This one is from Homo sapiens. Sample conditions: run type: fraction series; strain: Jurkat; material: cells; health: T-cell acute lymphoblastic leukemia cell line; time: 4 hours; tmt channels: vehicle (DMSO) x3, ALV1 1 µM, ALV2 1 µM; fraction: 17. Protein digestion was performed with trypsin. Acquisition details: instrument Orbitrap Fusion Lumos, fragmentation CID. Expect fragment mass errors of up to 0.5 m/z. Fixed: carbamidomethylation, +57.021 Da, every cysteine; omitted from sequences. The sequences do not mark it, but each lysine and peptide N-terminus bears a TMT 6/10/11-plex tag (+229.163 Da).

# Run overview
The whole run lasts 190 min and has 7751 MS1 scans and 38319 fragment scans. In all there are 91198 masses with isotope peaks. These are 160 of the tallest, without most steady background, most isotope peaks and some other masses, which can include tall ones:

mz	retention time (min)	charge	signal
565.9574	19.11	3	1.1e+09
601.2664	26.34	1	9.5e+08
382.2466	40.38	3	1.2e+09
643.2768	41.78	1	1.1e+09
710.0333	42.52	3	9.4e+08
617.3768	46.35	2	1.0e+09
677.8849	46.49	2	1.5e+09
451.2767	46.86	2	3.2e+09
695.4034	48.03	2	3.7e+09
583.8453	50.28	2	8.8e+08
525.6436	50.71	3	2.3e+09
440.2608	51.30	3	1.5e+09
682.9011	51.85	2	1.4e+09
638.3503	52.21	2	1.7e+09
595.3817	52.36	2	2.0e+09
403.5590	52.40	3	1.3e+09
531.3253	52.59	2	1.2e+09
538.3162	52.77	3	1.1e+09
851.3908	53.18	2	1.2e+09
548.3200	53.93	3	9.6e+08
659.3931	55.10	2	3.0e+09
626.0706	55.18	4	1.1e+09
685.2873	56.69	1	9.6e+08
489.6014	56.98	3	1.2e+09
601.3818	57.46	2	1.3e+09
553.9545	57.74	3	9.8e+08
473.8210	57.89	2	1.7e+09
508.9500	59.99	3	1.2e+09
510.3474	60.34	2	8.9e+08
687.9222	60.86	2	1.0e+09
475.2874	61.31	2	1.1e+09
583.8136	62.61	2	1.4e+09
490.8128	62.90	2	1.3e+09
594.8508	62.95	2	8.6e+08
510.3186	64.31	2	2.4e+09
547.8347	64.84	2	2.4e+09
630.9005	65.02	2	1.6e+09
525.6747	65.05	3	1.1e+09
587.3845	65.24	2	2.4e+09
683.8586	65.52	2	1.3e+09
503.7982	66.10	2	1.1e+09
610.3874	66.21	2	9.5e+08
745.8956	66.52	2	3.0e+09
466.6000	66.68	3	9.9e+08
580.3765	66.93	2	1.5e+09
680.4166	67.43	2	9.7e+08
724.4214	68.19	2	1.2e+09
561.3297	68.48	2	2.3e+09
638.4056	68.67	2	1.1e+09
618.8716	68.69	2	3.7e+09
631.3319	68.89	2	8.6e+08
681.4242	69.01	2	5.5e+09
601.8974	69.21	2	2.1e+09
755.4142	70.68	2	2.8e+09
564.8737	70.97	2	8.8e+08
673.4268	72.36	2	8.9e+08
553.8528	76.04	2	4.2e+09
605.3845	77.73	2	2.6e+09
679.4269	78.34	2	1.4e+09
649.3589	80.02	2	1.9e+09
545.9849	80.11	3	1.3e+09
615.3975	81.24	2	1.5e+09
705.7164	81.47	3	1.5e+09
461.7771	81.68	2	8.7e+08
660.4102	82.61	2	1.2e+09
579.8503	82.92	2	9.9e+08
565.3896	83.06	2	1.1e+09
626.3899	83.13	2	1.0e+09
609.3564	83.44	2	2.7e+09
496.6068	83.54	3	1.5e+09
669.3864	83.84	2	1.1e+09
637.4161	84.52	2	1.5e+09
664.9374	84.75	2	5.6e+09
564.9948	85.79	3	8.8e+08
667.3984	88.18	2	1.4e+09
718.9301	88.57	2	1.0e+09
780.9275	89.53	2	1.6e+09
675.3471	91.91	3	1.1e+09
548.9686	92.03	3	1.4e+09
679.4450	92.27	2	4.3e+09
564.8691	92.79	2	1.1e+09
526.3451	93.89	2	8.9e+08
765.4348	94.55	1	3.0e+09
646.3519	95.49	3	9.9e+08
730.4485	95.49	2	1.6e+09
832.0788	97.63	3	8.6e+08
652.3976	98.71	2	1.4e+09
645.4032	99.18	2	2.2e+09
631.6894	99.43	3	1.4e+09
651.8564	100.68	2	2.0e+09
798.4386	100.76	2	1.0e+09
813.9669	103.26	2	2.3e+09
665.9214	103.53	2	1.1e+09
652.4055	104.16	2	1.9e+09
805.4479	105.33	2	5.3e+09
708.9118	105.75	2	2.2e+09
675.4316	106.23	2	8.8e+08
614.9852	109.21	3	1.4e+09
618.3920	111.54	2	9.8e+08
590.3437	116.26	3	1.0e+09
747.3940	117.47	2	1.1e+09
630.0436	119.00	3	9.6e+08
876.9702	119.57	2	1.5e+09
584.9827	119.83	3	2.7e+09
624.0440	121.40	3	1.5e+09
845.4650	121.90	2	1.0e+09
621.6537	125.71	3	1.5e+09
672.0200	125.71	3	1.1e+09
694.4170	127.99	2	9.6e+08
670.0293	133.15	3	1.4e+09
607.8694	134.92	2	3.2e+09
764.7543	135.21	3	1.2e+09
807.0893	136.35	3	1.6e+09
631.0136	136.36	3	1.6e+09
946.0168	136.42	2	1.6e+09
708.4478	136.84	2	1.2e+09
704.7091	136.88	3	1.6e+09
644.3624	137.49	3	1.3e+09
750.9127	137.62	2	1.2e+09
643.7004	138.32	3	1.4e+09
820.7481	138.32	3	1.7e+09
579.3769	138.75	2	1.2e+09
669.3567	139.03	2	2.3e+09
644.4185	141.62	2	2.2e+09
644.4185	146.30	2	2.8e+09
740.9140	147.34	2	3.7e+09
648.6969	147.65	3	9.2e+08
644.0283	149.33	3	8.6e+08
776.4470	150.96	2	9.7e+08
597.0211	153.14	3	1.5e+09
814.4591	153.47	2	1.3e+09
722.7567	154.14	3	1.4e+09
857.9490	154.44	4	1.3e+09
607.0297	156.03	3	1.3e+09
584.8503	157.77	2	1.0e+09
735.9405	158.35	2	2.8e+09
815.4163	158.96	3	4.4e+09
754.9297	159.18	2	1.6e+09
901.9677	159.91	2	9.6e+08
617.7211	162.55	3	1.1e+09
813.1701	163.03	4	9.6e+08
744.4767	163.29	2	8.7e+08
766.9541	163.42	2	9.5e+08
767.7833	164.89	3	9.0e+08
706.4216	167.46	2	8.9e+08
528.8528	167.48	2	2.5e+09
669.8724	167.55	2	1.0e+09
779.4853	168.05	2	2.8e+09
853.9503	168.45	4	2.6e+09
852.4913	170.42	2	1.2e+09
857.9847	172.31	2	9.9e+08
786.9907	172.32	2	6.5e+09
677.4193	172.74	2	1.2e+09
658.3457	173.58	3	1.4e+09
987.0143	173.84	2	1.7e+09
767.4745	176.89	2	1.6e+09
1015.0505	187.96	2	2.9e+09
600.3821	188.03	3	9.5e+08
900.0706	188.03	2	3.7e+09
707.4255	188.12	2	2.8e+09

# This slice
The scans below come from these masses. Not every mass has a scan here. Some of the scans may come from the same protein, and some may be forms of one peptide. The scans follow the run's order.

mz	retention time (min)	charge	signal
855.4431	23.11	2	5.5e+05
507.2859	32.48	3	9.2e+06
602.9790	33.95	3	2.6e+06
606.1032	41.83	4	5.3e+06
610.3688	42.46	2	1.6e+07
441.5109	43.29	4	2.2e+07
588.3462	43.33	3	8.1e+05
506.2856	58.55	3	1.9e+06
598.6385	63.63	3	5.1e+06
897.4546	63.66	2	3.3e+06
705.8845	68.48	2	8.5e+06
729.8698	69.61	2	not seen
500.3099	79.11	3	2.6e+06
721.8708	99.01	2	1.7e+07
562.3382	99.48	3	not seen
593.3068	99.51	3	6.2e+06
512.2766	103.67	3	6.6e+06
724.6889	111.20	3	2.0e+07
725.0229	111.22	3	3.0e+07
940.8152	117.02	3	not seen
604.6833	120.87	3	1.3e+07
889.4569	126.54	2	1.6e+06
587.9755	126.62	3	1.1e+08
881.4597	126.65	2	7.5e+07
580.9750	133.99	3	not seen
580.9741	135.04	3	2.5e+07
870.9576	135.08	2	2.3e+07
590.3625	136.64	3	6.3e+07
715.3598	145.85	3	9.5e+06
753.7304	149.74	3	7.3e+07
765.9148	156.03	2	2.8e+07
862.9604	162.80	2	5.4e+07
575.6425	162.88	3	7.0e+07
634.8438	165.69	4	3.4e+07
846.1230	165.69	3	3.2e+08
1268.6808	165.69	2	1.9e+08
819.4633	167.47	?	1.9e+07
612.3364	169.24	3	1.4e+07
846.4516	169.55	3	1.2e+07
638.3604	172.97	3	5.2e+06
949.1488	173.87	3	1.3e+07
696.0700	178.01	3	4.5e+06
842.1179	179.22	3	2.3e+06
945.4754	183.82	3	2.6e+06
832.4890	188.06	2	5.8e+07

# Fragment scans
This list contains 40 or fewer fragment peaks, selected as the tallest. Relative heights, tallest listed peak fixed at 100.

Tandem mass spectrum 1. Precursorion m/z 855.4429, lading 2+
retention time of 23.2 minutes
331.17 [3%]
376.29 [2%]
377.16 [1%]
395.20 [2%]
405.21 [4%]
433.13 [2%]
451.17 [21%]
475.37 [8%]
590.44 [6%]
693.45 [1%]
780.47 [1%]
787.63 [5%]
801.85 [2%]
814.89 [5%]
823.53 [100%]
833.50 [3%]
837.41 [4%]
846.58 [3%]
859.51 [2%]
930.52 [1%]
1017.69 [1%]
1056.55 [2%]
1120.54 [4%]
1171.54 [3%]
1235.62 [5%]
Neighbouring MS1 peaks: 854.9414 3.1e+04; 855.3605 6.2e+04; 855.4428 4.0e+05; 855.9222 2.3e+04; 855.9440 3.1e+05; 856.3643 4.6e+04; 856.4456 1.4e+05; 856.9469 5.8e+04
Suggested sequence: M[Oxidation]NTTSAPGDDVK (0.99)
Peak labels: {"y1": 376.29, "y2": 475.37, "y3": 590.44, "y6": 859.51, "b4": 693.45, "b5": 780.47, "b9": 1120.54, "b10": 1235.62, "b6-H2O": 833.50, "a6": 823.53, "prec-H2O++": 846.58}

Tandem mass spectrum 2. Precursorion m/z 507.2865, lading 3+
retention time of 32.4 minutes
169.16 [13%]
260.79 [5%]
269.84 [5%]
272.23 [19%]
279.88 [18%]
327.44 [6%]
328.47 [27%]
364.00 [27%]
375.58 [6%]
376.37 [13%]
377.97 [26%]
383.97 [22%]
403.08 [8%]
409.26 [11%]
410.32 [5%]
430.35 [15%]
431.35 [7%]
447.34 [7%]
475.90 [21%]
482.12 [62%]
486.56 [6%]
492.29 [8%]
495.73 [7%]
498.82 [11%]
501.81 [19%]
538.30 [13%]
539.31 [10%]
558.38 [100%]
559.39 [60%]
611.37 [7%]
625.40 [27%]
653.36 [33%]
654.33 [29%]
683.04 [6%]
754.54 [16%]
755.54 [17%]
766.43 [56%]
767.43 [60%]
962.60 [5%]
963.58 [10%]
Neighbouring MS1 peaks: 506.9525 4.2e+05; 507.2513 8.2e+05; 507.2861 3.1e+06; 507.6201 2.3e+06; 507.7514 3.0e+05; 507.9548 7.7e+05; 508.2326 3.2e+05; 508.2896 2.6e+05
Suggested sequence: TVQPVLDEHPR (0.99)
Peak labels: {"y2": 272.23, "y3": 409.26, "y4": 538.30, "y4++": 269.84, "y5": 653.36, "y5++": 327.44, "y6": 766.43, "y6++": 383.97, "y8": 962.60, "y8++": 482.12, "b2": 430.35, "b3": 558.38, "b3++": 279.88, "b5": 754.54, "b5++": 377.97}

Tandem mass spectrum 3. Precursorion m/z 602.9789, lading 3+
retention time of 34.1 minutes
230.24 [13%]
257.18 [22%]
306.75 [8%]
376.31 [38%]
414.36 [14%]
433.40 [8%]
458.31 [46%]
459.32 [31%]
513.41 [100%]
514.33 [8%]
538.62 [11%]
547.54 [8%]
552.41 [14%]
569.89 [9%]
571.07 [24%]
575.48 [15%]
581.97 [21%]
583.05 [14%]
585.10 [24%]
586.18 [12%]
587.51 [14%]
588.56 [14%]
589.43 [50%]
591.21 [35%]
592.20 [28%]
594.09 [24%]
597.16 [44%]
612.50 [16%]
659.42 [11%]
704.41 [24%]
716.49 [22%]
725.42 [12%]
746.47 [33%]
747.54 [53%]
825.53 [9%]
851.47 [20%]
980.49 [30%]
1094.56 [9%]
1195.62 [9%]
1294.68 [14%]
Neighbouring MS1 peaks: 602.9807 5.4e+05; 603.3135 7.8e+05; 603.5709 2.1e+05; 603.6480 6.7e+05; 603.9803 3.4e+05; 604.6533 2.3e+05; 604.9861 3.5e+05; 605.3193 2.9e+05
Suggested sequence: QGCEFENTVHK (0.99)
Peak labels: {"y1": 376.31, "y2": 513.41, "y2++": 257.18, "y3": 612.50, "y3++": 306.75, "y5++": 414.36, "y7++": 552.41, "y10++": 725.42, "b3": 575.48, "b4": 704.41, "b5": 851.47, "b6": 980.49, "b7": 1094.56, "b8": 1195.62, "b9": 1294.68, "b8-H2O++": 589.43, "b10++ or y10-H2O++": 716.49, "prec-H2O+++": 597.16, "y2 isotope": 514.33}

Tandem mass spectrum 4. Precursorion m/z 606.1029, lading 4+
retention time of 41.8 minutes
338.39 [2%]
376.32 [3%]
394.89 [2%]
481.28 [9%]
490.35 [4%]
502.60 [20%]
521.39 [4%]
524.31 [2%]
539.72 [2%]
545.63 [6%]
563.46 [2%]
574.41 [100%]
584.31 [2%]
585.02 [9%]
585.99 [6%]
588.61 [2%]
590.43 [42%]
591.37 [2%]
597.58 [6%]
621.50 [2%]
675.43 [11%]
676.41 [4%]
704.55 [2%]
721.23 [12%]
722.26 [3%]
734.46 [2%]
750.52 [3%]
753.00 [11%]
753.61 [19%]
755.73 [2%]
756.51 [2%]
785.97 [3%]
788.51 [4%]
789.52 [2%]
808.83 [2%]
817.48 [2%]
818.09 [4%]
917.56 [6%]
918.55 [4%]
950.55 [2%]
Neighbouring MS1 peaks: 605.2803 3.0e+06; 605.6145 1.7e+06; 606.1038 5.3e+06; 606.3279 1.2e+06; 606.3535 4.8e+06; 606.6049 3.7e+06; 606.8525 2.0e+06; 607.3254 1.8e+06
Suggested sequence: AYGPGIEPTGNM[Oxidation]VKKR (0.90)
Peak labels: {"y8++": 704.55, "y9++": 753.00, "y9+++": 502.60, "b3": 521.39, "b5": 675.43, "b6": 788.51, "b7": 917.56, "a4": 590.43, "b5 isotope": 676.41, "b6 isotope": 789.52, "b7 isotope": 918.55}

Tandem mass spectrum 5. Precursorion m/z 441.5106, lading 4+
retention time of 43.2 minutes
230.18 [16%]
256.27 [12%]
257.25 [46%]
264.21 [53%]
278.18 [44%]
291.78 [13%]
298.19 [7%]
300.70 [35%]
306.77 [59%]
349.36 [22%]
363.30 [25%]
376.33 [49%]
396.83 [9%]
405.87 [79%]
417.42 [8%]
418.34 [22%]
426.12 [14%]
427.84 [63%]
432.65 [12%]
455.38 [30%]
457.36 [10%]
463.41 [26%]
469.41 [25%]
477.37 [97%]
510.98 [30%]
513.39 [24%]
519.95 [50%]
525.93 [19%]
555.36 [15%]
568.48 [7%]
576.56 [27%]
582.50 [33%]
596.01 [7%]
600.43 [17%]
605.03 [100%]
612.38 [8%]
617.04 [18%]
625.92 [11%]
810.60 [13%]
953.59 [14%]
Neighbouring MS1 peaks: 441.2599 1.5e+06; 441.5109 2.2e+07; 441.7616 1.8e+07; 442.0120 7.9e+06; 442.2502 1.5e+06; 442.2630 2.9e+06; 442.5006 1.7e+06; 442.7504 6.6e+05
Suggested sequence: STHGLEVPLSHK (0.99)
Peak labels: {"y1": 376.33, "y2": 513.39, "y2++": 257.25, "y3": 600.43, "y3++": 300.70, "y5": 810.60, "y5++": 405.87, "y6++": 455.38, "y7++": 519.95, "y8++": 576.56, "y9++": 605.03, "b2": 418.34, "b3": 555.36, "b3++": 278.18, "b4": 612.38, "b4++": 306.77, "b5++": 363.30, "b6++": 427.84, "b7": 953.59, "b7++": 477.37, "b8++": 525.93, "b9++": 582.50, "b10++": 625.92, "b11+++": 463.41, "y7-H2O++": 510.98, "y9-H2O++": 596.01, "b10-H2O++": 617.04}

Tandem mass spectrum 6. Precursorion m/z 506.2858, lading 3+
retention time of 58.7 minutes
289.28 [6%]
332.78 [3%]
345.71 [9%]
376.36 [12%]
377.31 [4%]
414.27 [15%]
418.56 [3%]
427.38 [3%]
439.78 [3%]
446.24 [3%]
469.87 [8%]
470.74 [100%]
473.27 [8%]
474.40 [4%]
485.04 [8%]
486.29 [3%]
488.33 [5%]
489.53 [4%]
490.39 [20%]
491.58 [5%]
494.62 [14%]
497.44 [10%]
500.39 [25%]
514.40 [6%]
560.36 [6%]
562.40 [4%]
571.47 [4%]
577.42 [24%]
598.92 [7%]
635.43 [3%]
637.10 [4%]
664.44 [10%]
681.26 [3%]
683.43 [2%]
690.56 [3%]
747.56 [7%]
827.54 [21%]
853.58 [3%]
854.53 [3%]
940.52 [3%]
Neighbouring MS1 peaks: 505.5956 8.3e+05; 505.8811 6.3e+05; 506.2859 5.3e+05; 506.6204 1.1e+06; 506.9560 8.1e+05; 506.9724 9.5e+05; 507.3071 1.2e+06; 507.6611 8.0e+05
Suggested sequence: SM[Oxidation]SLYLSNK (0.99)
Peak labels: {"y1": 376.36, "y2": 490.39, "y3": 577.42, "y4": 690.56, "y4++": 345.71, "y5": 853.58, "y5++": 427.38, "b4": 664.44, "b4++": 332.78, "b5": 827.54, "b5++": 414.27, "b6": 940.52, "b6++": 470.74, "b7++": 514.40, "b8++": 571.47, "y3-NH3": 560.36, "b8-H2O++": 562.40, "prec-H2O+++": 500.39, "y1 isotope": 377.31, "y2 isotope": 491.58}

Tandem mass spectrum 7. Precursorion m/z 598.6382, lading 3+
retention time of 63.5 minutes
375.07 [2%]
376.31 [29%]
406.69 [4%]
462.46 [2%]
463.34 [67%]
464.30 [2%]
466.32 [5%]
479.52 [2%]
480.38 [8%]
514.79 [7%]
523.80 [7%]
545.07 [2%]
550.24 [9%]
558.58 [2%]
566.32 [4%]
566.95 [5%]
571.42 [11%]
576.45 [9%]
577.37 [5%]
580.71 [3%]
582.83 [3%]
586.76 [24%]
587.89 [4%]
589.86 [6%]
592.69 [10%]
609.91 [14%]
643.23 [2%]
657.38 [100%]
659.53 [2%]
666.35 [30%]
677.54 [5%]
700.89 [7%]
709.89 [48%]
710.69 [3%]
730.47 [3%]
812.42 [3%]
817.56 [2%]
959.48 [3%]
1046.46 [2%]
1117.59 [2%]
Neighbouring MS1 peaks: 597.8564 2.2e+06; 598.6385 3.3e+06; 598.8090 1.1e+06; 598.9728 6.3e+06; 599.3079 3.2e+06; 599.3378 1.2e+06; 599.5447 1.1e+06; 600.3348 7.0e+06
Suggested sequence: QCM[Oxidation]M[Oxidation]FSATLSK (0.99)
Peak labels: {"y1": 376.31, "y2": 463.34, "y3": 576.45, "y4": 677.54, "b4": 812.42, "b5": 959.48, "b5++": 480.38, "b6": 1046.46, "b6++": 523.80, "b7": 1117.59, "b8++": 609.91, "b9++": 666.35, "b10++": 709.89, "y5-H2O": 730.47, "y6-H2O": 817.56, "b6-H2O++": 514.79, "b7-H2O++": 550.24, "b9-H2O++": 657.38, "b10-H2O++": 700.89, "prec-H2O+++": 592.69, "y2 isotope": 464.30}

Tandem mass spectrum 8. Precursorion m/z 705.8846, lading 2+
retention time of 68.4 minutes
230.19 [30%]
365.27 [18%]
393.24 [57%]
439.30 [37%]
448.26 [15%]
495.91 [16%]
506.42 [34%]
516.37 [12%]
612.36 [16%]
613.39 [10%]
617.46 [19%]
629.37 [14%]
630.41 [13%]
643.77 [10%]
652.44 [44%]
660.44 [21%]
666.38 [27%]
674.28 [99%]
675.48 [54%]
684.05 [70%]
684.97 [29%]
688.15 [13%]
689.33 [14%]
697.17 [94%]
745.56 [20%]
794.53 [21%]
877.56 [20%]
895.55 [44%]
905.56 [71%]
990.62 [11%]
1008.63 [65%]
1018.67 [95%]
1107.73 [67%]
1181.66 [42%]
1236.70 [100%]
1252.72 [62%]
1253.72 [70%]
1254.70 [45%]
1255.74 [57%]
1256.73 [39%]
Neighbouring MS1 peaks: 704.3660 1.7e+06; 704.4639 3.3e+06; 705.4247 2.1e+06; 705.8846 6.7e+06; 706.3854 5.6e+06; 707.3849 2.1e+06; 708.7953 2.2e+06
Suggested sequence: YLCQTLVER (0.99)
Peak labels: {"y4": 516.37, "y5": 617.46, "y6": 745.56, "y7": 905.56, "y8": 1018.67, "b1": 393.24, "b2": 506.42, "b3": 666.38, "b4": 794.53, "b5": 895.55, "b6": 1008.63, "b7": 1107.73, "b8": 1236.70, "b5-H2O": 877.56, "b6-H2O": 990.62, "a1": 365.27, "prec-H2O++": 697.17}

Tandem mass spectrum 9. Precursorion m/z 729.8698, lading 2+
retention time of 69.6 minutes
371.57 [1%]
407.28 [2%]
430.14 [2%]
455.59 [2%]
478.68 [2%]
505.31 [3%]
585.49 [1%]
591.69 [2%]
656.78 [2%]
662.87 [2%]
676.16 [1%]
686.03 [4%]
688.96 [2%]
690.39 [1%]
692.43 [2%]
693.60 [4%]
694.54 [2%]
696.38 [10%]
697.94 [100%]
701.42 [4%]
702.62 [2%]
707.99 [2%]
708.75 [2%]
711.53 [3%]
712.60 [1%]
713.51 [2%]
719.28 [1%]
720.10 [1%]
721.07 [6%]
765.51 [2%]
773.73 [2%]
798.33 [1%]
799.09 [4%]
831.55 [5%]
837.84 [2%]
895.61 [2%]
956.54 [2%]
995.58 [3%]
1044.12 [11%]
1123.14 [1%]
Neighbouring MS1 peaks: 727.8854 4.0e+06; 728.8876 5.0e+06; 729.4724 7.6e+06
Suggested sequence: TFSEACLM[Oxidation]VR (0.90)
Peak labels: {"prec-H2O++": 721.07}

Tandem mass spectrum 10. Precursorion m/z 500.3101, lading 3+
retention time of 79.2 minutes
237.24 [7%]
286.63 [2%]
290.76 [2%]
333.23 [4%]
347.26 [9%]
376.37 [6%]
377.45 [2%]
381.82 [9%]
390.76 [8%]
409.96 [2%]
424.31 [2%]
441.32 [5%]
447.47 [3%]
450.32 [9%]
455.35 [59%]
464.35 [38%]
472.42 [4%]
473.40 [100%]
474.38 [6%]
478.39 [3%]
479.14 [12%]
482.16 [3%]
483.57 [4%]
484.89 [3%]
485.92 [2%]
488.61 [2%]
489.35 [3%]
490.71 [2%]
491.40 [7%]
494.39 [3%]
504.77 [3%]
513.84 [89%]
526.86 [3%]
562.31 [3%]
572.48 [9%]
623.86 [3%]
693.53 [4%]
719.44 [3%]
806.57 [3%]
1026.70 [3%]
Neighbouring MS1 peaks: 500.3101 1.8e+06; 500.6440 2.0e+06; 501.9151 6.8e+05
Suggested sequence: GHVGISFVPK (0.99)
Peak labels: {"y1": 376.37, "y2": 473.40, "y2++": 237.24, "y3": 572.48, "y4": 719.44, "y5": 806.57, "b2": 424.31, "b5": 693.53, "b5++": 347.26, "b6++": 390.76, "b7++": 464.35, "b8": 1026.70, "b8++": 513.84, "b6-H2O++": 381.82, "y2-H2O or b7-H2O++": 455.35, "y1 isotope": 377.45, "y2 isotope": 474.38}

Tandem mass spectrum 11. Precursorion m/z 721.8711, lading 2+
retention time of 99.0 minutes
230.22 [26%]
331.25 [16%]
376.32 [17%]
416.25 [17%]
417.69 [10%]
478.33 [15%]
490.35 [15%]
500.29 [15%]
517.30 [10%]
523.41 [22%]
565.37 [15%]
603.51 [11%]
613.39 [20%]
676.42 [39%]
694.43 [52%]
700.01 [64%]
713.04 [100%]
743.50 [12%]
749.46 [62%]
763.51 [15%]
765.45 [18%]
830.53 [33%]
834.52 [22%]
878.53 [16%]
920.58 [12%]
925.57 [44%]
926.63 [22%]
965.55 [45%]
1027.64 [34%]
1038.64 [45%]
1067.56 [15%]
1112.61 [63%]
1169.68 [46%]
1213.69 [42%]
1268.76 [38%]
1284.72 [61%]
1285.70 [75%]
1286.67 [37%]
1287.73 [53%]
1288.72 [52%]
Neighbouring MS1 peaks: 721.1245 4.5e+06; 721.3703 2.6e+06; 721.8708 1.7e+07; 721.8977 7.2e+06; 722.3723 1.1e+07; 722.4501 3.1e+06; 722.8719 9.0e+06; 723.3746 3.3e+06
Suggested sequence: TFSEACLMVR (0.99)
Peak labels: {"y6": 749.46, "y7": 878.53, "y8": 965.55, "y9": 1112.61, "b1": 331.25, "b2": 478.33, "b3": 565.37, "b4": 694.43, "b5": 765.45, "b6": 925.57, "b7": 1038.64, "b8": 1169.68, "b9": 1268.76, "y4-H2O": 500.29, "b4-H2O": 676.42, "prec-H2O++": 713.04, "b6 isotope": 926.63}

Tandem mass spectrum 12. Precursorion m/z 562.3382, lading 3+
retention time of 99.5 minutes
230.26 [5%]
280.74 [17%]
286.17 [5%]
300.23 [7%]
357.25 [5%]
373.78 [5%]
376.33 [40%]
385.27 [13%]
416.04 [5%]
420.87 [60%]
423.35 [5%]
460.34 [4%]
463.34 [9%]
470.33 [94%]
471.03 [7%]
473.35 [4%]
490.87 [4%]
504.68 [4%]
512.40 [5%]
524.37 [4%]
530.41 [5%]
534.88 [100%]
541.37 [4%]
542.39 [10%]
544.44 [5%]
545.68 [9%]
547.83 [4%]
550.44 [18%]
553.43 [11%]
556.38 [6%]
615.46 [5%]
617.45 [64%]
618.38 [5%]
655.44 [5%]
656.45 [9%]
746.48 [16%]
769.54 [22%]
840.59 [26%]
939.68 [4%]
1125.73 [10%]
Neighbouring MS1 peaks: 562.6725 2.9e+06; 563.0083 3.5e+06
Suggested sequence: GAGGLAIAVEGPSK (0.99)
Peak labels: {"y1": 376.33, "y2": 463.34, "y3++": 280.74, "y4": 617.45, "y5": 746.48, "y5++": 373.78, "y6++": 423.35, "b6": 656.45, "b7": 769.54, "b7++": 385.27, "b8": 840.59, "b8++": 420.87, "b9": 939.68, "b9++": 470.33, "b10++": 534.88, "b11": 1125.73, "prec-H2O+++": 556.38, "y4 isotope": 618.38}

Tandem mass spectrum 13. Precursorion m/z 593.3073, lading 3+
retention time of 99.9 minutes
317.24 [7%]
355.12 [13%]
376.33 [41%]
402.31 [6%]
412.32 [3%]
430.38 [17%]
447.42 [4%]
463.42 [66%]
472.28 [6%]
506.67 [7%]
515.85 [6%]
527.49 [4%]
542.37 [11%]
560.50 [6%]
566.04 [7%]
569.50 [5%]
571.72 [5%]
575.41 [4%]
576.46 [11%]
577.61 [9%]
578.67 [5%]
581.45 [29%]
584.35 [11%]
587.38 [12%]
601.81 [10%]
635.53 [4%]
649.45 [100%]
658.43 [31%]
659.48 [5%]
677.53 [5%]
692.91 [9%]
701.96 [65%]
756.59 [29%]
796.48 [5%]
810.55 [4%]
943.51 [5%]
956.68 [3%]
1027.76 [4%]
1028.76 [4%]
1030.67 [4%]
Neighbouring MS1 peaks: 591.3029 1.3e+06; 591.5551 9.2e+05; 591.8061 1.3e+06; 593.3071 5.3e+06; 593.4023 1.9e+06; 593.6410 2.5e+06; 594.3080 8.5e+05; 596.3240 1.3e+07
Against scan 7, the neutral mass is about 15.99 Da lighter. Recurring here: that scan's y1, y2, y3 and y4. Moved by the same mass, divided by the ion's charge: scan 7's b4 to 796.48, b5 to 943.51, b5++ to 472.28, b6 to 1030.67, b6++ to 515.85.
Suggested sequence: QCMM[Oxidation]FSATLSK (0.75); alternatively QCM[Oxidation]MFSATLSK (0.20)
These differ only in where the modification sits.
Peak labels for the first candidate: {"y1": 376.33, "y2": 463.42, "y3": 576.46, "y4": 677.53, "b4": 796.48, "b5": 943.51, "b5++": 472.28, "b6": 1030.67, "b6++": 515.85, "b8++": 601.81, "b9++": 658.43, "b10++": 701.96, "b7-H2O++": 542.37, "b10-H2O++": 692.91, "b3 or b9-H2O++": 649.45, "prec-H2O+++": 587.38}

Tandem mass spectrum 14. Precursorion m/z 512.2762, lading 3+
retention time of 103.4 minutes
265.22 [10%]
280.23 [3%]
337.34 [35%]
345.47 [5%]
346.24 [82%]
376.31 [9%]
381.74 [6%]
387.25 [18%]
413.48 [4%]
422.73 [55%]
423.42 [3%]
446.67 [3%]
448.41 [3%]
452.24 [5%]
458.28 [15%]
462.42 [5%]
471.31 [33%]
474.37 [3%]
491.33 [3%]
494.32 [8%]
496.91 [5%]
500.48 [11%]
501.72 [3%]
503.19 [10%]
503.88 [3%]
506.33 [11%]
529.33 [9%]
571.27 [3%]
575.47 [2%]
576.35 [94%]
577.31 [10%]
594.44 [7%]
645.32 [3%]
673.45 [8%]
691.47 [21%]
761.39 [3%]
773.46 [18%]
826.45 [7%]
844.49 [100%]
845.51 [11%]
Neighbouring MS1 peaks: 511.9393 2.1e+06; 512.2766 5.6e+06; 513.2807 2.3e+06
Suggested sequence: DLAEDAPW[Dioxidation]K (0.90)
Peak labels: {"y1": 376.31, "y2": 594.44, "y3": 691.47, "y3++": 346.24, "y4++": 381.74, "y6++": 503.88, "b2": 458.28, "b3": 529.33, "b3++": 265.22, "b5": 773.46, "b5++": 387.25, "b6": 844.49, "b6++": 422.73, "b7++": 471.31, "y2-H2O": 576.35, "y3-H2O": 673.45, "b6-H2O": 826.45, "b7-H2O++": 462.42, "prec-H2O+++": 506.33, "y2-H2O isotope": 577.31, "b6 isotope": 845.51}

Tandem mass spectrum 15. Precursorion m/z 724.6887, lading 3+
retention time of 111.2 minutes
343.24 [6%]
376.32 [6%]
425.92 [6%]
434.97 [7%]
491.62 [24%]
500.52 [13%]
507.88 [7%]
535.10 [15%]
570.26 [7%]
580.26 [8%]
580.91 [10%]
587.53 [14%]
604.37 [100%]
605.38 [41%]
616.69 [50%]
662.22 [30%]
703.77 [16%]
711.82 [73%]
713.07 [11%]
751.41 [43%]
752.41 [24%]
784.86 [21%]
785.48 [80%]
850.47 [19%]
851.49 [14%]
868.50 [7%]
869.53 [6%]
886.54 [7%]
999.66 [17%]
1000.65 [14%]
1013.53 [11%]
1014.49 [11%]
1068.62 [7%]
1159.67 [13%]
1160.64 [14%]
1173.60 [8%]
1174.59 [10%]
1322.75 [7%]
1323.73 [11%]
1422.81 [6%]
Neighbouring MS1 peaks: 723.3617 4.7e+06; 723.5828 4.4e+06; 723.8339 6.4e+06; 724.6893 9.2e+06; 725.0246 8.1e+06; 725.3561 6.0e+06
Suggested sequence: IPDTETLCYVM[Oxidation]PSSSAR (0.99)
Peak labels: {"y6": 604.37, "y7": 751.41, "y7++": 376.32, "y8": 850.47, "y8++": 425.92, "y9": 1013.53, "y10": 1173.60, "y10++": 587.53, "b1": 343.24, "b5": 785.48, "b6": 886.54, "b7": 999.66, "b7++": 500.52, "b8": 1159.67, "b8++": 580.26, "b9": 1322.75, "b9++": 662.22, "b10++": 711.82, "b11++": 784.86, "y6 isotope": 605.38, "y7 isotope": 752.41}

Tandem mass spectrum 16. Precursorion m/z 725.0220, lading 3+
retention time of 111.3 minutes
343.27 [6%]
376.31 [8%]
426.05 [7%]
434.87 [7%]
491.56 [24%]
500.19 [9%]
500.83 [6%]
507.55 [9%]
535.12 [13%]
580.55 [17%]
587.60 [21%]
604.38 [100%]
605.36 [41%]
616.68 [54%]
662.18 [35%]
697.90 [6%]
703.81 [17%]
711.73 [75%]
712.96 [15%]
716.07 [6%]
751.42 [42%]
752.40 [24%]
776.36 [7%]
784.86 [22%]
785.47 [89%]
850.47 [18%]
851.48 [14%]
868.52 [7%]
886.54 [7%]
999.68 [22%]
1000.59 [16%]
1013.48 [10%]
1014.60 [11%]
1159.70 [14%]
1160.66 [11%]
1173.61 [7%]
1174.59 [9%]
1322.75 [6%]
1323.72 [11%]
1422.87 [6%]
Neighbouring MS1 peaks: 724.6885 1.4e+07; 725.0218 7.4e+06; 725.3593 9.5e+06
Suggested sequence: IPDTETLCYVM[Oxidation]PSSSAR isolated at M+1 (0.99)
Peak labels: {"y6": 604.38, "y7": 751.42, "y7++": 376.31, "y8": 850.47, "y8++": 426.05, "y9": 1013.48, "y9++": 507.55, "y10": 1173.61, "y10++": 587.60, "b1": 343.27, "b5": 785.47, "b6": 886.54, "b8": 1159.70, "b8++": 580.55, "b9": 1322.75, "b9++": 662.18, "b10++": 711.73, "b11++": 784.86, "b7 or b16++": 999.68, "y6 isotope": 605.36, "y7 isotope": 752.40, "b8 isotope": 1160.66}

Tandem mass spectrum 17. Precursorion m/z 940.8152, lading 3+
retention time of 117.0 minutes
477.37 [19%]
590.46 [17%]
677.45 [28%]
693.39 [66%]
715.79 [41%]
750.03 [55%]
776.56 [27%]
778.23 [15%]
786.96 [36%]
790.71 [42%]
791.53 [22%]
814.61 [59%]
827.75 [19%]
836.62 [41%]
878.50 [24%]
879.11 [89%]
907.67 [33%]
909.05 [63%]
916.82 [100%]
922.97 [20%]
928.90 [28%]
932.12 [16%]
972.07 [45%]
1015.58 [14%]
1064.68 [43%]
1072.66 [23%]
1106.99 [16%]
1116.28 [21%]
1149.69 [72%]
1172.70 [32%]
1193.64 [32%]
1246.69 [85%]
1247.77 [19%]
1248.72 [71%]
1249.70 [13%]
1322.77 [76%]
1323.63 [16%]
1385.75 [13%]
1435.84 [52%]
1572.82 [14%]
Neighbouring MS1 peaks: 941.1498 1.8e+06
Suggested sequence: VPSEASFSDVHLEEGESNSLTK (0.99)
Peak labels: {"y2": 477.37, "y3": 590.46, "y4": 677.45, "y5": 791.53, "y6": 878.50, "y8": 1064.68, "y9": 1193.64, "y10": 1322.77, "y11": 1435.84, "y12": 1572.82, "y12++": 786.96, "y13++": 836.62, "y21++": 1246.69, "b9": 1149.69, "b10": 1248.72, "b11": 1385.75, "b11++": 693.39, "b12++": 750.03, "b13++": 814.61, "b14++": 879.11, "b15++": 907.67, "b16++": 972.07, "b17++": 1015.58, "b18++": 1072.66, "b19++": 1116.28, "b20++": 1172.70, "y13-H2O++": 827.75, "b10 isotope": 1249.70, "y10 isotope": 1323.63}

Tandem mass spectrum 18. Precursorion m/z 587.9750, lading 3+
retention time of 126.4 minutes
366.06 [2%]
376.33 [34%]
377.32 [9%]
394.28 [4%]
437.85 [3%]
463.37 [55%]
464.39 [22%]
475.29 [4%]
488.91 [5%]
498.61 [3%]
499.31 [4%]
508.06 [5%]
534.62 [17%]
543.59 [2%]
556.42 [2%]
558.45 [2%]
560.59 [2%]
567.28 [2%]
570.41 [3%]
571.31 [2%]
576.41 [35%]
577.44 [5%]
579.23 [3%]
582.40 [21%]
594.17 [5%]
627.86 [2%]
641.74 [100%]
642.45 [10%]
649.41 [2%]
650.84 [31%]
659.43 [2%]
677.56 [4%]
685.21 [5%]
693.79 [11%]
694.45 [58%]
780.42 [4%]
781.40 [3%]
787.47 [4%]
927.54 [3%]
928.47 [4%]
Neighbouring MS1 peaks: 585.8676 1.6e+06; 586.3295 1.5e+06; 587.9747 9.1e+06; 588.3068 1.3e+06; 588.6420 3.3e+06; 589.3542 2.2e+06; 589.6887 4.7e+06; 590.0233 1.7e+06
Against scan 7, the neutral mass is about 31.99 Da lighter. The peaks in common include that scan's y1, y2, y3 and y4. Shifted by that mass: scan 7's b4 to 780.42, b5 to 927.54.
Suggested sequence: QCMMFSATLSK (0.99)
Peak labels: {"y1": 376.33, "y2": 463.37, "y3": 576.41, "y4": 677.56, "b3": 649.41, "b4": 780.42, "b5": 927.54, "y3-H2O": 558.45, "y4-H2O": 659.43, "b7-H2O++": 534.62, "b10++ or y10-H2O++": 693.79, "prec-H2O+++": 582.40, "y1 isotope": 377.32, "y3 isotope": 577.44}

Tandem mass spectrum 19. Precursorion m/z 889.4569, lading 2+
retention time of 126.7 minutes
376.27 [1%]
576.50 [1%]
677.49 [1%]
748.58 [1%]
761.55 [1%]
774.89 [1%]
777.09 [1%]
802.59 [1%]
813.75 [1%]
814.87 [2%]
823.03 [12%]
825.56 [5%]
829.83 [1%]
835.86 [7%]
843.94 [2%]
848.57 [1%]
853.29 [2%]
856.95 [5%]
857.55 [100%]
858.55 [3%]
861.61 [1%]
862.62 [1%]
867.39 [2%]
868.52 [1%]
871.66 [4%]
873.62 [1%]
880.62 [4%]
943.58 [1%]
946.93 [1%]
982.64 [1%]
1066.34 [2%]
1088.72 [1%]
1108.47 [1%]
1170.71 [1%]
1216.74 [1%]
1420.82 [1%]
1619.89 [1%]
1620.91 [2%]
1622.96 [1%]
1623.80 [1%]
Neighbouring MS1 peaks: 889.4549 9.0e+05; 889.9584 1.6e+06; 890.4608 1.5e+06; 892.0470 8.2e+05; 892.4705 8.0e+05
Suggested sequence: QCMM[Oxidation]FSATLSK (0.45); alternatively QCM[Oxidation]MFSATLSK (0.45)
These differ only in where the modification sits.
Peak labels for the first candidate: {"y6": 835.86, "prec-H2O++": 880.62}

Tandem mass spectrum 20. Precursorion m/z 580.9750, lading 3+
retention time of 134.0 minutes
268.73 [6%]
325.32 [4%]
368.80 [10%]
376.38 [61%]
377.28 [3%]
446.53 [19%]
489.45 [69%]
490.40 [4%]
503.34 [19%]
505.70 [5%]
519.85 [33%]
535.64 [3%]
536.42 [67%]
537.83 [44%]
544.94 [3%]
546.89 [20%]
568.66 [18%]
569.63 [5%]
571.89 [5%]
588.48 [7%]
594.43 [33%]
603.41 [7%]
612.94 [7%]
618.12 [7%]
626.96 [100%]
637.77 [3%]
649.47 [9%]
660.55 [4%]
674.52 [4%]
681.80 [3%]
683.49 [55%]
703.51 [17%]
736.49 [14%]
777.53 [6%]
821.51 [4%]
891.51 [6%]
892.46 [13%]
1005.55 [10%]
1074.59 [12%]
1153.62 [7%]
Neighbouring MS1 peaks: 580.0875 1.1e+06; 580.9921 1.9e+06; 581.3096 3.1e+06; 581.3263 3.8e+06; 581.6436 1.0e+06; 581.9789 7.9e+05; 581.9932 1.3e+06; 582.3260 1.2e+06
Suggested sequence: M[Oxidation]WEEAISLCK (0.99)
Peak labels: {"y1": 376.38, "y2": 536.42, "y2++": 268.73, "y3": 649.47, "y3++": 325.32, "y4": 736.49, "y4++": 368.80, "b1": 377.28, "b4": 821.51, "b5": 892.46, "b5++": 446.53, "b6": 1005.55, "b6++": 503.34, "b7++": 546.89, "b8++": 603.41, "b7-H2O": 1074.59, "b7-H2O++": 537.83, "b8-H2O++": 594.43}

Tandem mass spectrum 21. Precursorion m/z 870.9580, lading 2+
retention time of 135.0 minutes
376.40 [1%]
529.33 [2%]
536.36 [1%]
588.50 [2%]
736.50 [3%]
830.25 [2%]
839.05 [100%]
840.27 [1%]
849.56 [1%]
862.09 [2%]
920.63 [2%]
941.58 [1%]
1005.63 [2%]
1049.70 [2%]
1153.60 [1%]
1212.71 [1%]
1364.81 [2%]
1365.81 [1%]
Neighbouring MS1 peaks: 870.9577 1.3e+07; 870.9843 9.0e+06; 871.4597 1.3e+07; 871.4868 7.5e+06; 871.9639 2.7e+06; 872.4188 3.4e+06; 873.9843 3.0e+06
The same neutral mass as scan 20, at another charge. Recurring here: scan 20's b6, y1, y2 and y4.
Suggested sequence: M[Oxidation]WEEAISLCK (0.90)
Peak labels: {"y1": 376.40, "y2": 536.36, "y4": 736.50, "b6": 1005.63}

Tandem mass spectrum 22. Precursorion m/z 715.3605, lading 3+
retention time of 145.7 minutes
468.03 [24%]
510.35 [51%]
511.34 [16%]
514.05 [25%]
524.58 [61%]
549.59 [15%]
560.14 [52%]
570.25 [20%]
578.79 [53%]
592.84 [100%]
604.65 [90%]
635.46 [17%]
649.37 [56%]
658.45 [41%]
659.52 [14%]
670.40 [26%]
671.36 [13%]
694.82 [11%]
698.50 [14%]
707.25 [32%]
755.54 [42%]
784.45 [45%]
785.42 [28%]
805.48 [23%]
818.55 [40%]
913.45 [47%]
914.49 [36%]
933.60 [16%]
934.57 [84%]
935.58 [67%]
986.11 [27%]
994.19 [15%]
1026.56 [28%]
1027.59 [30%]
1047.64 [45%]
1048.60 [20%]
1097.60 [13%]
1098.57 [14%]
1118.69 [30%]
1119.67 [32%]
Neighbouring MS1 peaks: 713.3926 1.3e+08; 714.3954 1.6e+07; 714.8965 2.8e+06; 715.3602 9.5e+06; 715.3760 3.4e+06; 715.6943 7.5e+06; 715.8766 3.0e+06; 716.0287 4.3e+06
Suggested sequence: AIEDFELALENCPTHR (0.99)
Peak labels: {"y4": 510.35, "y5": 670.40, "y6": 784.45, "y7": 913.45, "y8": 1026.56, "y8++": 514.05, "y9": 1097.60, "y9++": 549.59, "b4": 658.45, "b5": 805.48, "b6": 934.57, "b6++": 468.03, "b7": 1047.64, "b8": 1118.69, "b8++": 560.14, "y4 isotope": 511.34, "b4 isotope": 659.52, "y5 isotope": 671.36, "y6 isotope": 785.42, "b7 isotope": 1048.60}

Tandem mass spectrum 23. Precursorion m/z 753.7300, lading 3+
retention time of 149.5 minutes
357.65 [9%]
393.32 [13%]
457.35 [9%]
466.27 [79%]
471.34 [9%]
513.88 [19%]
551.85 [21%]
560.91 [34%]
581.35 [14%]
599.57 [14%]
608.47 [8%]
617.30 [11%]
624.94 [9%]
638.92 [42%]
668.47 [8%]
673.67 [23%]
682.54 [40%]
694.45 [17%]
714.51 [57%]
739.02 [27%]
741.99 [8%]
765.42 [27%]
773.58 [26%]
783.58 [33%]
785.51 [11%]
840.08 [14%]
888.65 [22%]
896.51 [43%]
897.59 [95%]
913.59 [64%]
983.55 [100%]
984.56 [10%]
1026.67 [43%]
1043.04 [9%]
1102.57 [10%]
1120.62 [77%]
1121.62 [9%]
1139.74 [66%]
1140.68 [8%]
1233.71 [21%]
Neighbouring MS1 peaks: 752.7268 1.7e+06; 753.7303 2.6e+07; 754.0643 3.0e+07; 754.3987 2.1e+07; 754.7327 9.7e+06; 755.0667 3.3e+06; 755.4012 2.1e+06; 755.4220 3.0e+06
Suggested sequence: QLQDAQILHSMAIDSGFR (0.99)
Peak labels: {"y4": 466.27, "y5": 581.35, "y6": 694.45, "y7": 765.42, "y8": 896.51, "y9": 983.55, "y10": 1120.62, "y10++": 560.91, "y11": 1233.71, "y11++": 617.30, "y14++": 773.58, "b2": 471.34, "b3": 599.57, "b4": 714.51, "b5": 785.51, "b5++": 393.32, "b6": 913.59, "b6++": 457.35, "b7": 1026.67, "b7++": 513.88, "b8": 1139.74, "b9++": 638.92, "b10++": 682.54, "b12++": 783.58, "b13++": 840.08, "b14++": 897.59, "b17++": 1043.04, "y10-H2O": 1102.57, "y10-H2O++": 551.85, "y11-H2O++": 608.47, "b11-H2O++": 739.02, "b14-H2O++": 888.65, "b10-H2O++ or y12++": 673.67, "y9 isotope": 984.56, "y10 isotope": 1121.62, "b8 isotope": 1140.68}

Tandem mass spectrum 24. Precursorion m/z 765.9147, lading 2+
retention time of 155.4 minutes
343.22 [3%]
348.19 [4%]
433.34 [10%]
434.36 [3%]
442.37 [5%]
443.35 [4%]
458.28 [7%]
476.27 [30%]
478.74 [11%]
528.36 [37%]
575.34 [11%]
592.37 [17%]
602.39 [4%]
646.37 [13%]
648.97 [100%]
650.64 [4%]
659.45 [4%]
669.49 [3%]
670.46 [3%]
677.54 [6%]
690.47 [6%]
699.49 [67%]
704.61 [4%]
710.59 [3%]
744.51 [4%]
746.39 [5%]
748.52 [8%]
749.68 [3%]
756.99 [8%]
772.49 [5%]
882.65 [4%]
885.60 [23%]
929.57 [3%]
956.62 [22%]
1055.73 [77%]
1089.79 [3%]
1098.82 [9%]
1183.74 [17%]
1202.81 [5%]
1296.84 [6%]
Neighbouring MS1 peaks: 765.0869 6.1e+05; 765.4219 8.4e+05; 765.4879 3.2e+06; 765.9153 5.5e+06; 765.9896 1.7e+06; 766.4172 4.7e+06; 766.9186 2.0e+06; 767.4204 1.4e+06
Suggested sequence: DAGEGLLAVQITD (0.99)
Peak labels: {"y3": 348.19, "y4": 476.27, "y5": 575.34, "y6": 646.37, "y9": 929.57, "b4": 602.39, "b5": 659.45, "b6": 772.49, "b7": 885.60, "b8": 956.62, "b9": 1055.73, "b10": 1183.74, "b11": 1296.84, "y4-H2O": 458.28, "a6": 744.51, "prec-H2O++": 756.99}

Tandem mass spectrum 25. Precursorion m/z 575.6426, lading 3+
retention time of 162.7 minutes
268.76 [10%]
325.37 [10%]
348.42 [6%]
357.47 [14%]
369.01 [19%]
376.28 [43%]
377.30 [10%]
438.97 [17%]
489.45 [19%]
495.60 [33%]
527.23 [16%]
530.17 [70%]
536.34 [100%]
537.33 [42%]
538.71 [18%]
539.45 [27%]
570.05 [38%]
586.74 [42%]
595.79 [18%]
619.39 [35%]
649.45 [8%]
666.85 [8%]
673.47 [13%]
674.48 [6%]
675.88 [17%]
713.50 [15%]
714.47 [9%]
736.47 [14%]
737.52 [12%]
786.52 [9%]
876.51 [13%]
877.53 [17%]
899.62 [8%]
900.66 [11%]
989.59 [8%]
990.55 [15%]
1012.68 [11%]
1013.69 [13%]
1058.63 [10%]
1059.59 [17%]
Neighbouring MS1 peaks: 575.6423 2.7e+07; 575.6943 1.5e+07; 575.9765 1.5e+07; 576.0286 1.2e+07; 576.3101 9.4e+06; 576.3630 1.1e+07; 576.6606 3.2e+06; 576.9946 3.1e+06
Relative to scan 21, this peptide measures about 16.00 Da lighter. Recurring here: that scan's y1, y2 and y4. Moved by the same mass: that scan's b6 to 989.59.
Suggested sequence: MWEEAISLCK (0.99)
Peak labels: {"y1": 376.28, "y2": 536.34, "y2++": 268.76, "y3": 649.45, "y3++": 325.37, "y4": 736.47, "y4++": 369.01, "b5": 876.51, "b5++": 438.97, "b6": 989.59, "b6++": 495.60, "b7++": 538.71, "b8++": 595.79, "prec-H2O+++": 570.05, "y1 isotope": 377.30, "y2 isotope": 537.33}

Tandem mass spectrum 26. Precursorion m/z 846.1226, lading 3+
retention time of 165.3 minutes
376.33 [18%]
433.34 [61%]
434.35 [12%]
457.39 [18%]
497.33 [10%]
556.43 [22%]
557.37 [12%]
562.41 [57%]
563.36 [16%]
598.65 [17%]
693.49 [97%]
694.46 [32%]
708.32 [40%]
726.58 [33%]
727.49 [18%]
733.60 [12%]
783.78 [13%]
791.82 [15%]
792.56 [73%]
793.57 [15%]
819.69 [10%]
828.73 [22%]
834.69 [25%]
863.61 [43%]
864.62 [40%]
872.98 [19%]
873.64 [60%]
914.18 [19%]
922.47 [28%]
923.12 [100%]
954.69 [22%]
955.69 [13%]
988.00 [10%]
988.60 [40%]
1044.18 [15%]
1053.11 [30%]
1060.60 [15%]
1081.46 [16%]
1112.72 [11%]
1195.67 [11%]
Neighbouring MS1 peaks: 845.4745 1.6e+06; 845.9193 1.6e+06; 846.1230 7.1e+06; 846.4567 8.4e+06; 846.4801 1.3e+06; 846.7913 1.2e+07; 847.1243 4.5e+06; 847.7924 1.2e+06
Suggested sequence: GAVVGIDLGTTNSCVAVMEGK (0.99)
Peak labels: {"y1": 376.33, "y2": 433.34, "y3": 562.41, "y4": 693.49, "y5": 792.56, "y6": 863.61, "y13++": 791.82, "b3": 457.39, "b4": 556.43, "b6": 726.58, "b8": 954.69, "b10": 1112.72, "b13++": 708.32, "b16++": 872.98, "b17++": 922.47, "b18++": 988.00, "b11-H2O++": 598.65, "b15-H2O++": 828.73, "y2 isotope": 434.35, "y3 isotope": 563.36, "y4 isotope": 694.46, "b6 isotope": 727.49, "y5 isotope": 793.57, "b8 isotope": 955.69}

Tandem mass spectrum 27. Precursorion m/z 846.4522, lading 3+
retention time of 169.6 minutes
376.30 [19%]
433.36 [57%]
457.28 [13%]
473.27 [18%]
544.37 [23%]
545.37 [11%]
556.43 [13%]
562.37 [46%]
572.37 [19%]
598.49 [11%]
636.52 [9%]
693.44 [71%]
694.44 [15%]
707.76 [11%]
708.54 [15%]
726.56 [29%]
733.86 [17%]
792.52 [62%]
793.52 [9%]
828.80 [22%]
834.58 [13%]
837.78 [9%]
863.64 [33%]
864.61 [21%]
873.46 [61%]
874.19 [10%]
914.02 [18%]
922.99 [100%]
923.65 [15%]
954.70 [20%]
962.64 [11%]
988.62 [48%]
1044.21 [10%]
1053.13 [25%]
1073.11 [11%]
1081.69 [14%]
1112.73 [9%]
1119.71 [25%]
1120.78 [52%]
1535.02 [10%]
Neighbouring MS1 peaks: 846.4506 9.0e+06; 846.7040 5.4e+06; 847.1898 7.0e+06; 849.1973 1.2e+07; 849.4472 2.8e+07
Relative to scan 26, the neutral mass is about 0.99 Da heavier. Recurring here: scan 26's b10, b16++, y1, y2, y3, y4, y5 and y6.
Suggested sequence: GAVVGIDLGTTN[Deamidated]SCVAVMEGK (0.95)
Peak labels: {"y1": 376.30, "y2": 433.36, "y3": 562.37, "y4": 693.44, "y5": 792.52, "y6": 863.64, "y7": 962.64, "b3": 457.28, "b4": 556.43, "b6": 726.56, "b8": 954.70, "b10": 1112.73, "b16++": 873.46, "b17++": 922.99, "b18++": 988.62, "b19++": 1053.13, "y3-H2O": 544.37, "b11-H2O++": 598.49, "b17-H2O++": 914.02, "b19-H2O++": 1044.21, "b6-H2O or b13++": 708.54, "b20++ or y19-H2O++": 1081.69, "y4 isotope": 694.44, "y5 isotope": 793.52, "y6 isotope": 864.61}

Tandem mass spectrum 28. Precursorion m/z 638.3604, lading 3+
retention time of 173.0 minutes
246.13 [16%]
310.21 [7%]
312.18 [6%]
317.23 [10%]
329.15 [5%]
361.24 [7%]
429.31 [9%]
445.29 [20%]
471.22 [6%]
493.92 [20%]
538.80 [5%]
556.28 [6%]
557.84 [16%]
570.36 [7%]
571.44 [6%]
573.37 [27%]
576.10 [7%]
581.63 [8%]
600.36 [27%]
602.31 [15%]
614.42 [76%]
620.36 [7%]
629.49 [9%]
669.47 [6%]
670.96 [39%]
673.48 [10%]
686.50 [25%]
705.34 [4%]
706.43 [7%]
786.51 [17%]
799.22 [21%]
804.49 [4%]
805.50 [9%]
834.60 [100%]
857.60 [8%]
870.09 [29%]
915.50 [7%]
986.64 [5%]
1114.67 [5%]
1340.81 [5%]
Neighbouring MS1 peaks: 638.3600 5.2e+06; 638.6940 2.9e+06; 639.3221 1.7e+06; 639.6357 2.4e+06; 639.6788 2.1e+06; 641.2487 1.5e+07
Suggested sequence: DASGLIAEQLLQQAAR (0.99)
Peak labels: {"y2": 246.13, "y3": 317.23, "y4": 445.29, "y5": 573.37, "y6": 686.50, "b5": 673.48, "b6": 786.51, "b7": 857.60, "b7++": 429.31, "b8": 986.64, "b8++": 493.92, "b9": 1114.67, "b9++": 557.84, "b10++": 614.42, "b11": 1340.81, "b11++": 670.96, "b13++": 799.22, "b14++": 834.60, "b15++": 870.09, "y6-NH3": 669.47}

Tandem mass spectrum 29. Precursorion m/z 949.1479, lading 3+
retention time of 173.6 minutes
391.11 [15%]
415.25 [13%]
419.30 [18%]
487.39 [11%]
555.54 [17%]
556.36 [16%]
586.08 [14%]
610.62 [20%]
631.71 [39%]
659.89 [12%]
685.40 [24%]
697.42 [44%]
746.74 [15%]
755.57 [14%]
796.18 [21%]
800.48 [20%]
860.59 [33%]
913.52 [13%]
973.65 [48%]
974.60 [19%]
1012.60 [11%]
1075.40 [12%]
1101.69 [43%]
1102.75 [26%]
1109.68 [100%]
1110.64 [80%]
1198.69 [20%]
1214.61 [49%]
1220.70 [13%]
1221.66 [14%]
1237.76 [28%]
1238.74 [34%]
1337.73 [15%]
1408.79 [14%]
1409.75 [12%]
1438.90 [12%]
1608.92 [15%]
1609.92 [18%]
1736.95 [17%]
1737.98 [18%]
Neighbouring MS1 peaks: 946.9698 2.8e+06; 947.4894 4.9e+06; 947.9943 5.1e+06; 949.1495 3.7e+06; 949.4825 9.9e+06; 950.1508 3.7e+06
Suggested sequence: NAPGQYIQCFTVQPVLDEHPRF (0.99)
Peak labels: {"y3": 419.30, "y4": 556.36, "y5": 685.40, "y6": 800.48, "y7": 913.52, "y8": 1012.60, "y9": 1109.68, "y9++": 555.54, "y10": 1237.76, "y17++": 1075.40, "b2": 415.25, "b5": 697.42, "b6": 860.59, "b7": 973.65, "b7++": 487.39, "b8": 1101.69, "b10": 1408.79, "b11++": 755.57, "b12": 1608.92, "b13": 1736.95, "y10-NH3": 1220.70, "b11-H2O++": 746.74, "b12-H2O++": 796.18, "b7 isotope": 974.60, "b8 isotope": 1102.75, "y9 isotope": 1110.64, "b10 isotope": 1409.75, "b12 isotope": 1609.92, "b13 isotope": 1737.98}

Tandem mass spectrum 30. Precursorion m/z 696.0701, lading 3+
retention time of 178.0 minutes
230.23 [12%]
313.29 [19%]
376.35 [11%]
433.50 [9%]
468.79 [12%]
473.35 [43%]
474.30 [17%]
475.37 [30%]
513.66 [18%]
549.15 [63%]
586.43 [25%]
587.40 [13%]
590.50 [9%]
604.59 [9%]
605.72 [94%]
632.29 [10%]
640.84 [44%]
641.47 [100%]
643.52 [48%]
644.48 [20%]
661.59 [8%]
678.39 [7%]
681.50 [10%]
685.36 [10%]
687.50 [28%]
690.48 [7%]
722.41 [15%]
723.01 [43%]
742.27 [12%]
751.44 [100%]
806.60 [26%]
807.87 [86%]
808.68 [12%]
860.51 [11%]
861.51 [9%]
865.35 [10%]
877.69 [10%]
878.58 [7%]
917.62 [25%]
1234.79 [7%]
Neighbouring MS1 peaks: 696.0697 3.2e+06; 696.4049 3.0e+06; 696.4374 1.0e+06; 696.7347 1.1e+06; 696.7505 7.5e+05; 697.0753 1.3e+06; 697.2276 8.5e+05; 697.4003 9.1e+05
Suggested sequence: unassigned

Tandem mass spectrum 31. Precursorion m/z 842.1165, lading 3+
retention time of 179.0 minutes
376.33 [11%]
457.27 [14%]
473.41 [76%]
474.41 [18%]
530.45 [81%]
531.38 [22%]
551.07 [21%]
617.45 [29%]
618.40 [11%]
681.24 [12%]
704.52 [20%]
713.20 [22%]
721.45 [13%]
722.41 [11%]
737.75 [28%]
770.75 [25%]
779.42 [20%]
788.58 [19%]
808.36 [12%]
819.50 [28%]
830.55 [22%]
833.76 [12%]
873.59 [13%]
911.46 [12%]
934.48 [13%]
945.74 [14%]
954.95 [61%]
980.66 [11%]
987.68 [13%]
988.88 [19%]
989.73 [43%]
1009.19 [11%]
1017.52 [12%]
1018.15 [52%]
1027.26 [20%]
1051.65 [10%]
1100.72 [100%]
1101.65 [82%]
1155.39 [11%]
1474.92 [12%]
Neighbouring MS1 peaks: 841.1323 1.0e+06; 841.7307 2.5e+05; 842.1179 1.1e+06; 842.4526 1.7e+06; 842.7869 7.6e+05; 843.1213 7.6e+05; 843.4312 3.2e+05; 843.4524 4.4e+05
Suggested sequence: SVQTDINLPYLTMDSSGPK (0.99)
Peak labels: {"y1": 376.33, "y2": 473.41, "y3": 530.45, "y4": 617.45, "y5": 704.52, "y6": 819.50, "y8": 1051.65, "y11++": 713.20, "b6": 873.59, "b7": 987.68, "b8": 1100.72, "b8++": 551.07, "b10++": 681.24, "b11++": 737.75, "b14++": 911.46, "b15++": 954.95, "b15-H2O++": 945.74, "b17-H2O++": 1017.52, "y2 isotope": 474.41, "y3 isotope": 531.38, "y4 isotope": 618.40, "b8 isotope": 1101.65}

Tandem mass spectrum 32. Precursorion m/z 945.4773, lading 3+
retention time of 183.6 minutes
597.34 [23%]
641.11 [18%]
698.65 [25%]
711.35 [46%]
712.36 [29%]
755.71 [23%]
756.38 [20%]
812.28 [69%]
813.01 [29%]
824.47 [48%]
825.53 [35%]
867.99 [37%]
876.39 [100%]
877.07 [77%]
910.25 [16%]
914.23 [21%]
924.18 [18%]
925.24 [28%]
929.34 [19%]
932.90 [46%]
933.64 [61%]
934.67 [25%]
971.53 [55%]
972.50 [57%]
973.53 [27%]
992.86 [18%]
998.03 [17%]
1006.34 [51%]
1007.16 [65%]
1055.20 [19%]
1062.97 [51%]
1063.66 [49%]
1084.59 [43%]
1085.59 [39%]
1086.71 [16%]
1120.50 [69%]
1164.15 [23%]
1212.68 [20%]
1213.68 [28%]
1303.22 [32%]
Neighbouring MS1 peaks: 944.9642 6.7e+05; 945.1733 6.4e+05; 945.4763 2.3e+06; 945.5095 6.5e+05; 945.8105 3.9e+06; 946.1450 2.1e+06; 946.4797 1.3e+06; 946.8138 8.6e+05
Suggested sequence: no peptide assigned

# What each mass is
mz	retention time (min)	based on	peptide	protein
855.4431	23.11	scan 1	M[Oxidation]NTTSAPGDDVK	DOCK2
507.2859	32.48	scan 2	TVQPVLDEHPR	DOCK2
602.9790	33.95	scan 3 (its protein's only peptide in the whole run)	QGCEFENTVHK	CXCR4 (rests on one peptide)
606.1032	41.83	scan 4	AYGPGIEPTGNM[Oxidation]VKKR	FLNA
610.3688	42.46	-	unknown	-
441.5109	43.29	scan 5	STHGLEVPLSHK	TYW3
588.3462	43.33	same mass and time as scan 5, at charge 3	STHGLEVPLSHK	TYW3
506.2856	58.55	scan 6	SM[Oxidation]SLYLSNK	COG3
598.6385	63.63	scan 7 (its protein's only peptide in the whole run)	QCM[Oxidation]M[Oxidation]FSATLSK	DDX39A (rests on one peptide)
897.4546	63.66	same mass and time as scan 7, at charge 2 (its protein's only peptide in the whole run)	QCM[Oxidation]M[Oxidation]FSATLSK	DDX39A (rests on one peptide)
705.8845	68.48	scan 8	YLCQTLVER	TTC14
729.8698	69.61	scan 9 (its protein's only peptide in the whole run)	TFSEACLM[Oxidation]VR	DAP3 (rests on one peptide)
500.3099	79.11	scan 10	GHVGISFVPK	FLNA
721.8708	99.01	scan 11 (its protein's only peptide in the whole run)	TFSEACLMVR	DAP3 (rests on one peptide)
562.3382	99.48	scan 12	GAGGLAIAVEGPSK	FLNA
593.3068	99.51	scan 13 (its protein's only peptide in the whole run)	QCMM[Oxidation]FSATLSK (site uncertain)	DDX39A (rests on one peptide)
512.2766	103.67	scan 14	DLAEDAPW[Dioxidation]K	FLNA (or a close relative)
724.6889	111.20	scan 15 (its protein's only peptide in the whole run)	IPDTETLCYVM[Oxidation]PSSSAR	TDG (rests on one peptide)
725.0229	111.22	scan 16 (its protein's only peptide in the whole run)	IPDTETLCYVM[Oxidation]PSSSAR isolated at M+1	TDG (rests on one peptide)
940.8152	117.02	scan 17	VPSEASFSDVHLEEGESNSLTK	COG3
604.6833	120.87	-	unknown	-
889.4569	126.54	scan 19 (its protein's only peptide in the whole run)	QCMM[Oxidation]FSATLSK (site uncertain)	DDX39A (rests on one peptide)
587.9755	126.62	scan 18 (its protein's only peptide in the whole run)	QCMMFSATLSK	DDX39A (rests on one peptide)
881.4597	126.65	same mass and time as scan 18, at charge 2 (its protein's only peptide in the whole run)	QCMMFSATLSK	DDX39A (rests on one peptide)
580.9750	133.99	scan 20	M[Oxidation]WEEAISLCK	DOCK2
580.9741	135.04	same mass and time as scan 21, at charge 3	M[Oxidation]WEEAISLCK	DOCK2
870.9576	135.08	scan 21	M[Oxidation]WEEAISLCK	DOCK2
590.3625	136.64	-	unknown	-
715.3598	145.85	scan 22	AIEDFELALENCPTHR	TTC14
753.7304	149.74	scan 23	QLQDAQILHSMAIDSGFR	TYW3
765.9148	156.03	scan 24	DAGEGLLAVQITD	FLNA (or a close relative)
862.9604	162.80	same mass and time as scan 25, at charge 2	MWEEAISLCK	DOCK2
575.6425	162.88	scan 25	MWEEAISLCK	DOCK2
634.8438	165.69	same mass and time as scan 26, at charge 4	GAVVGIDLGTTNSCVAVMEGK	HSPA9
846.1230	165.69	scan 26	GAVVGIDLGTTNSCVAVMEGK	HSPA9
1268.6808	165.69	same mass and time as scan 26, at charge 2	GAVVGIDLGTTNSCVAVMEGK	HSPA9
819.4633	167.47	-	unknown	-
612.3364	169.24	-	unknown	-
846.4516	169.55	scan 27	GAVVGIDLGTTN[Deamidated]SCVAVMEGK	HSPA9
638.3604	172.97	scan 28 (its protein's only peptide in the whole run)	DASGLIAEQLLQQAAR	RIMBP3 (or a close relative) (rests on one peptide)
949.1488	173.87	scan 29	NAPGQYIQCFTVQPVLDEHPRF	DOCK2
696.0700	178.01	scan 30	unknown	-
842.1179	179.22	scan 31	SVQTDINLPYLTMDSSGPK	HSPA9
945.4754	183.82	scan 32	unknown	-
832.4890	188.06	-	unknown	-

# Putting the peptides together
- Scans 1, 2, 20, 21, 25 and 29: 4 peptides of Dedicator of cytokinesis protein 2 (DOCK2, Q92608). These scans cover residues 1293-1302 and 1388-1421 of its 1830 residues.
- Scans 4, 10, 12, 14 and 24: 5 peptides of Filamin-A (FLNA, P21333). These scans cover residues 34-42, 286-301, 1574-1586, 2005-2014 and 2267-2280 of its 2647 residues. 2 of the peptides could also come from a close relative.
- Scans 5 and 23: 2 peptides of tRNA wybutosine-synthesizing protein 3 homolog (TYW3, Q6IPR3). These scans cover residues 111-128 and 146-157 of its 259 residues.
- Scans 6 and 17: 2 peptides of Conserved oligomeric Golgi complex subunit 3 (COG3, Q96JB2). These scans cover residues 509-530 and 767-775 of its 828 residues.
- Scans 8 and 22: 2 peptides of Tetratricopeptide repeat protein 14 (TTC14, Q96N46). These scans cover residues 360-375 and 380-388 of its 770 residues.
- Scans 26, 27 and 31: 2 peptides of Stress-70 protein, mitochondrial (HSPA9, P38646). These scans cover residues 53-73 and 322-340 of its 679 residues.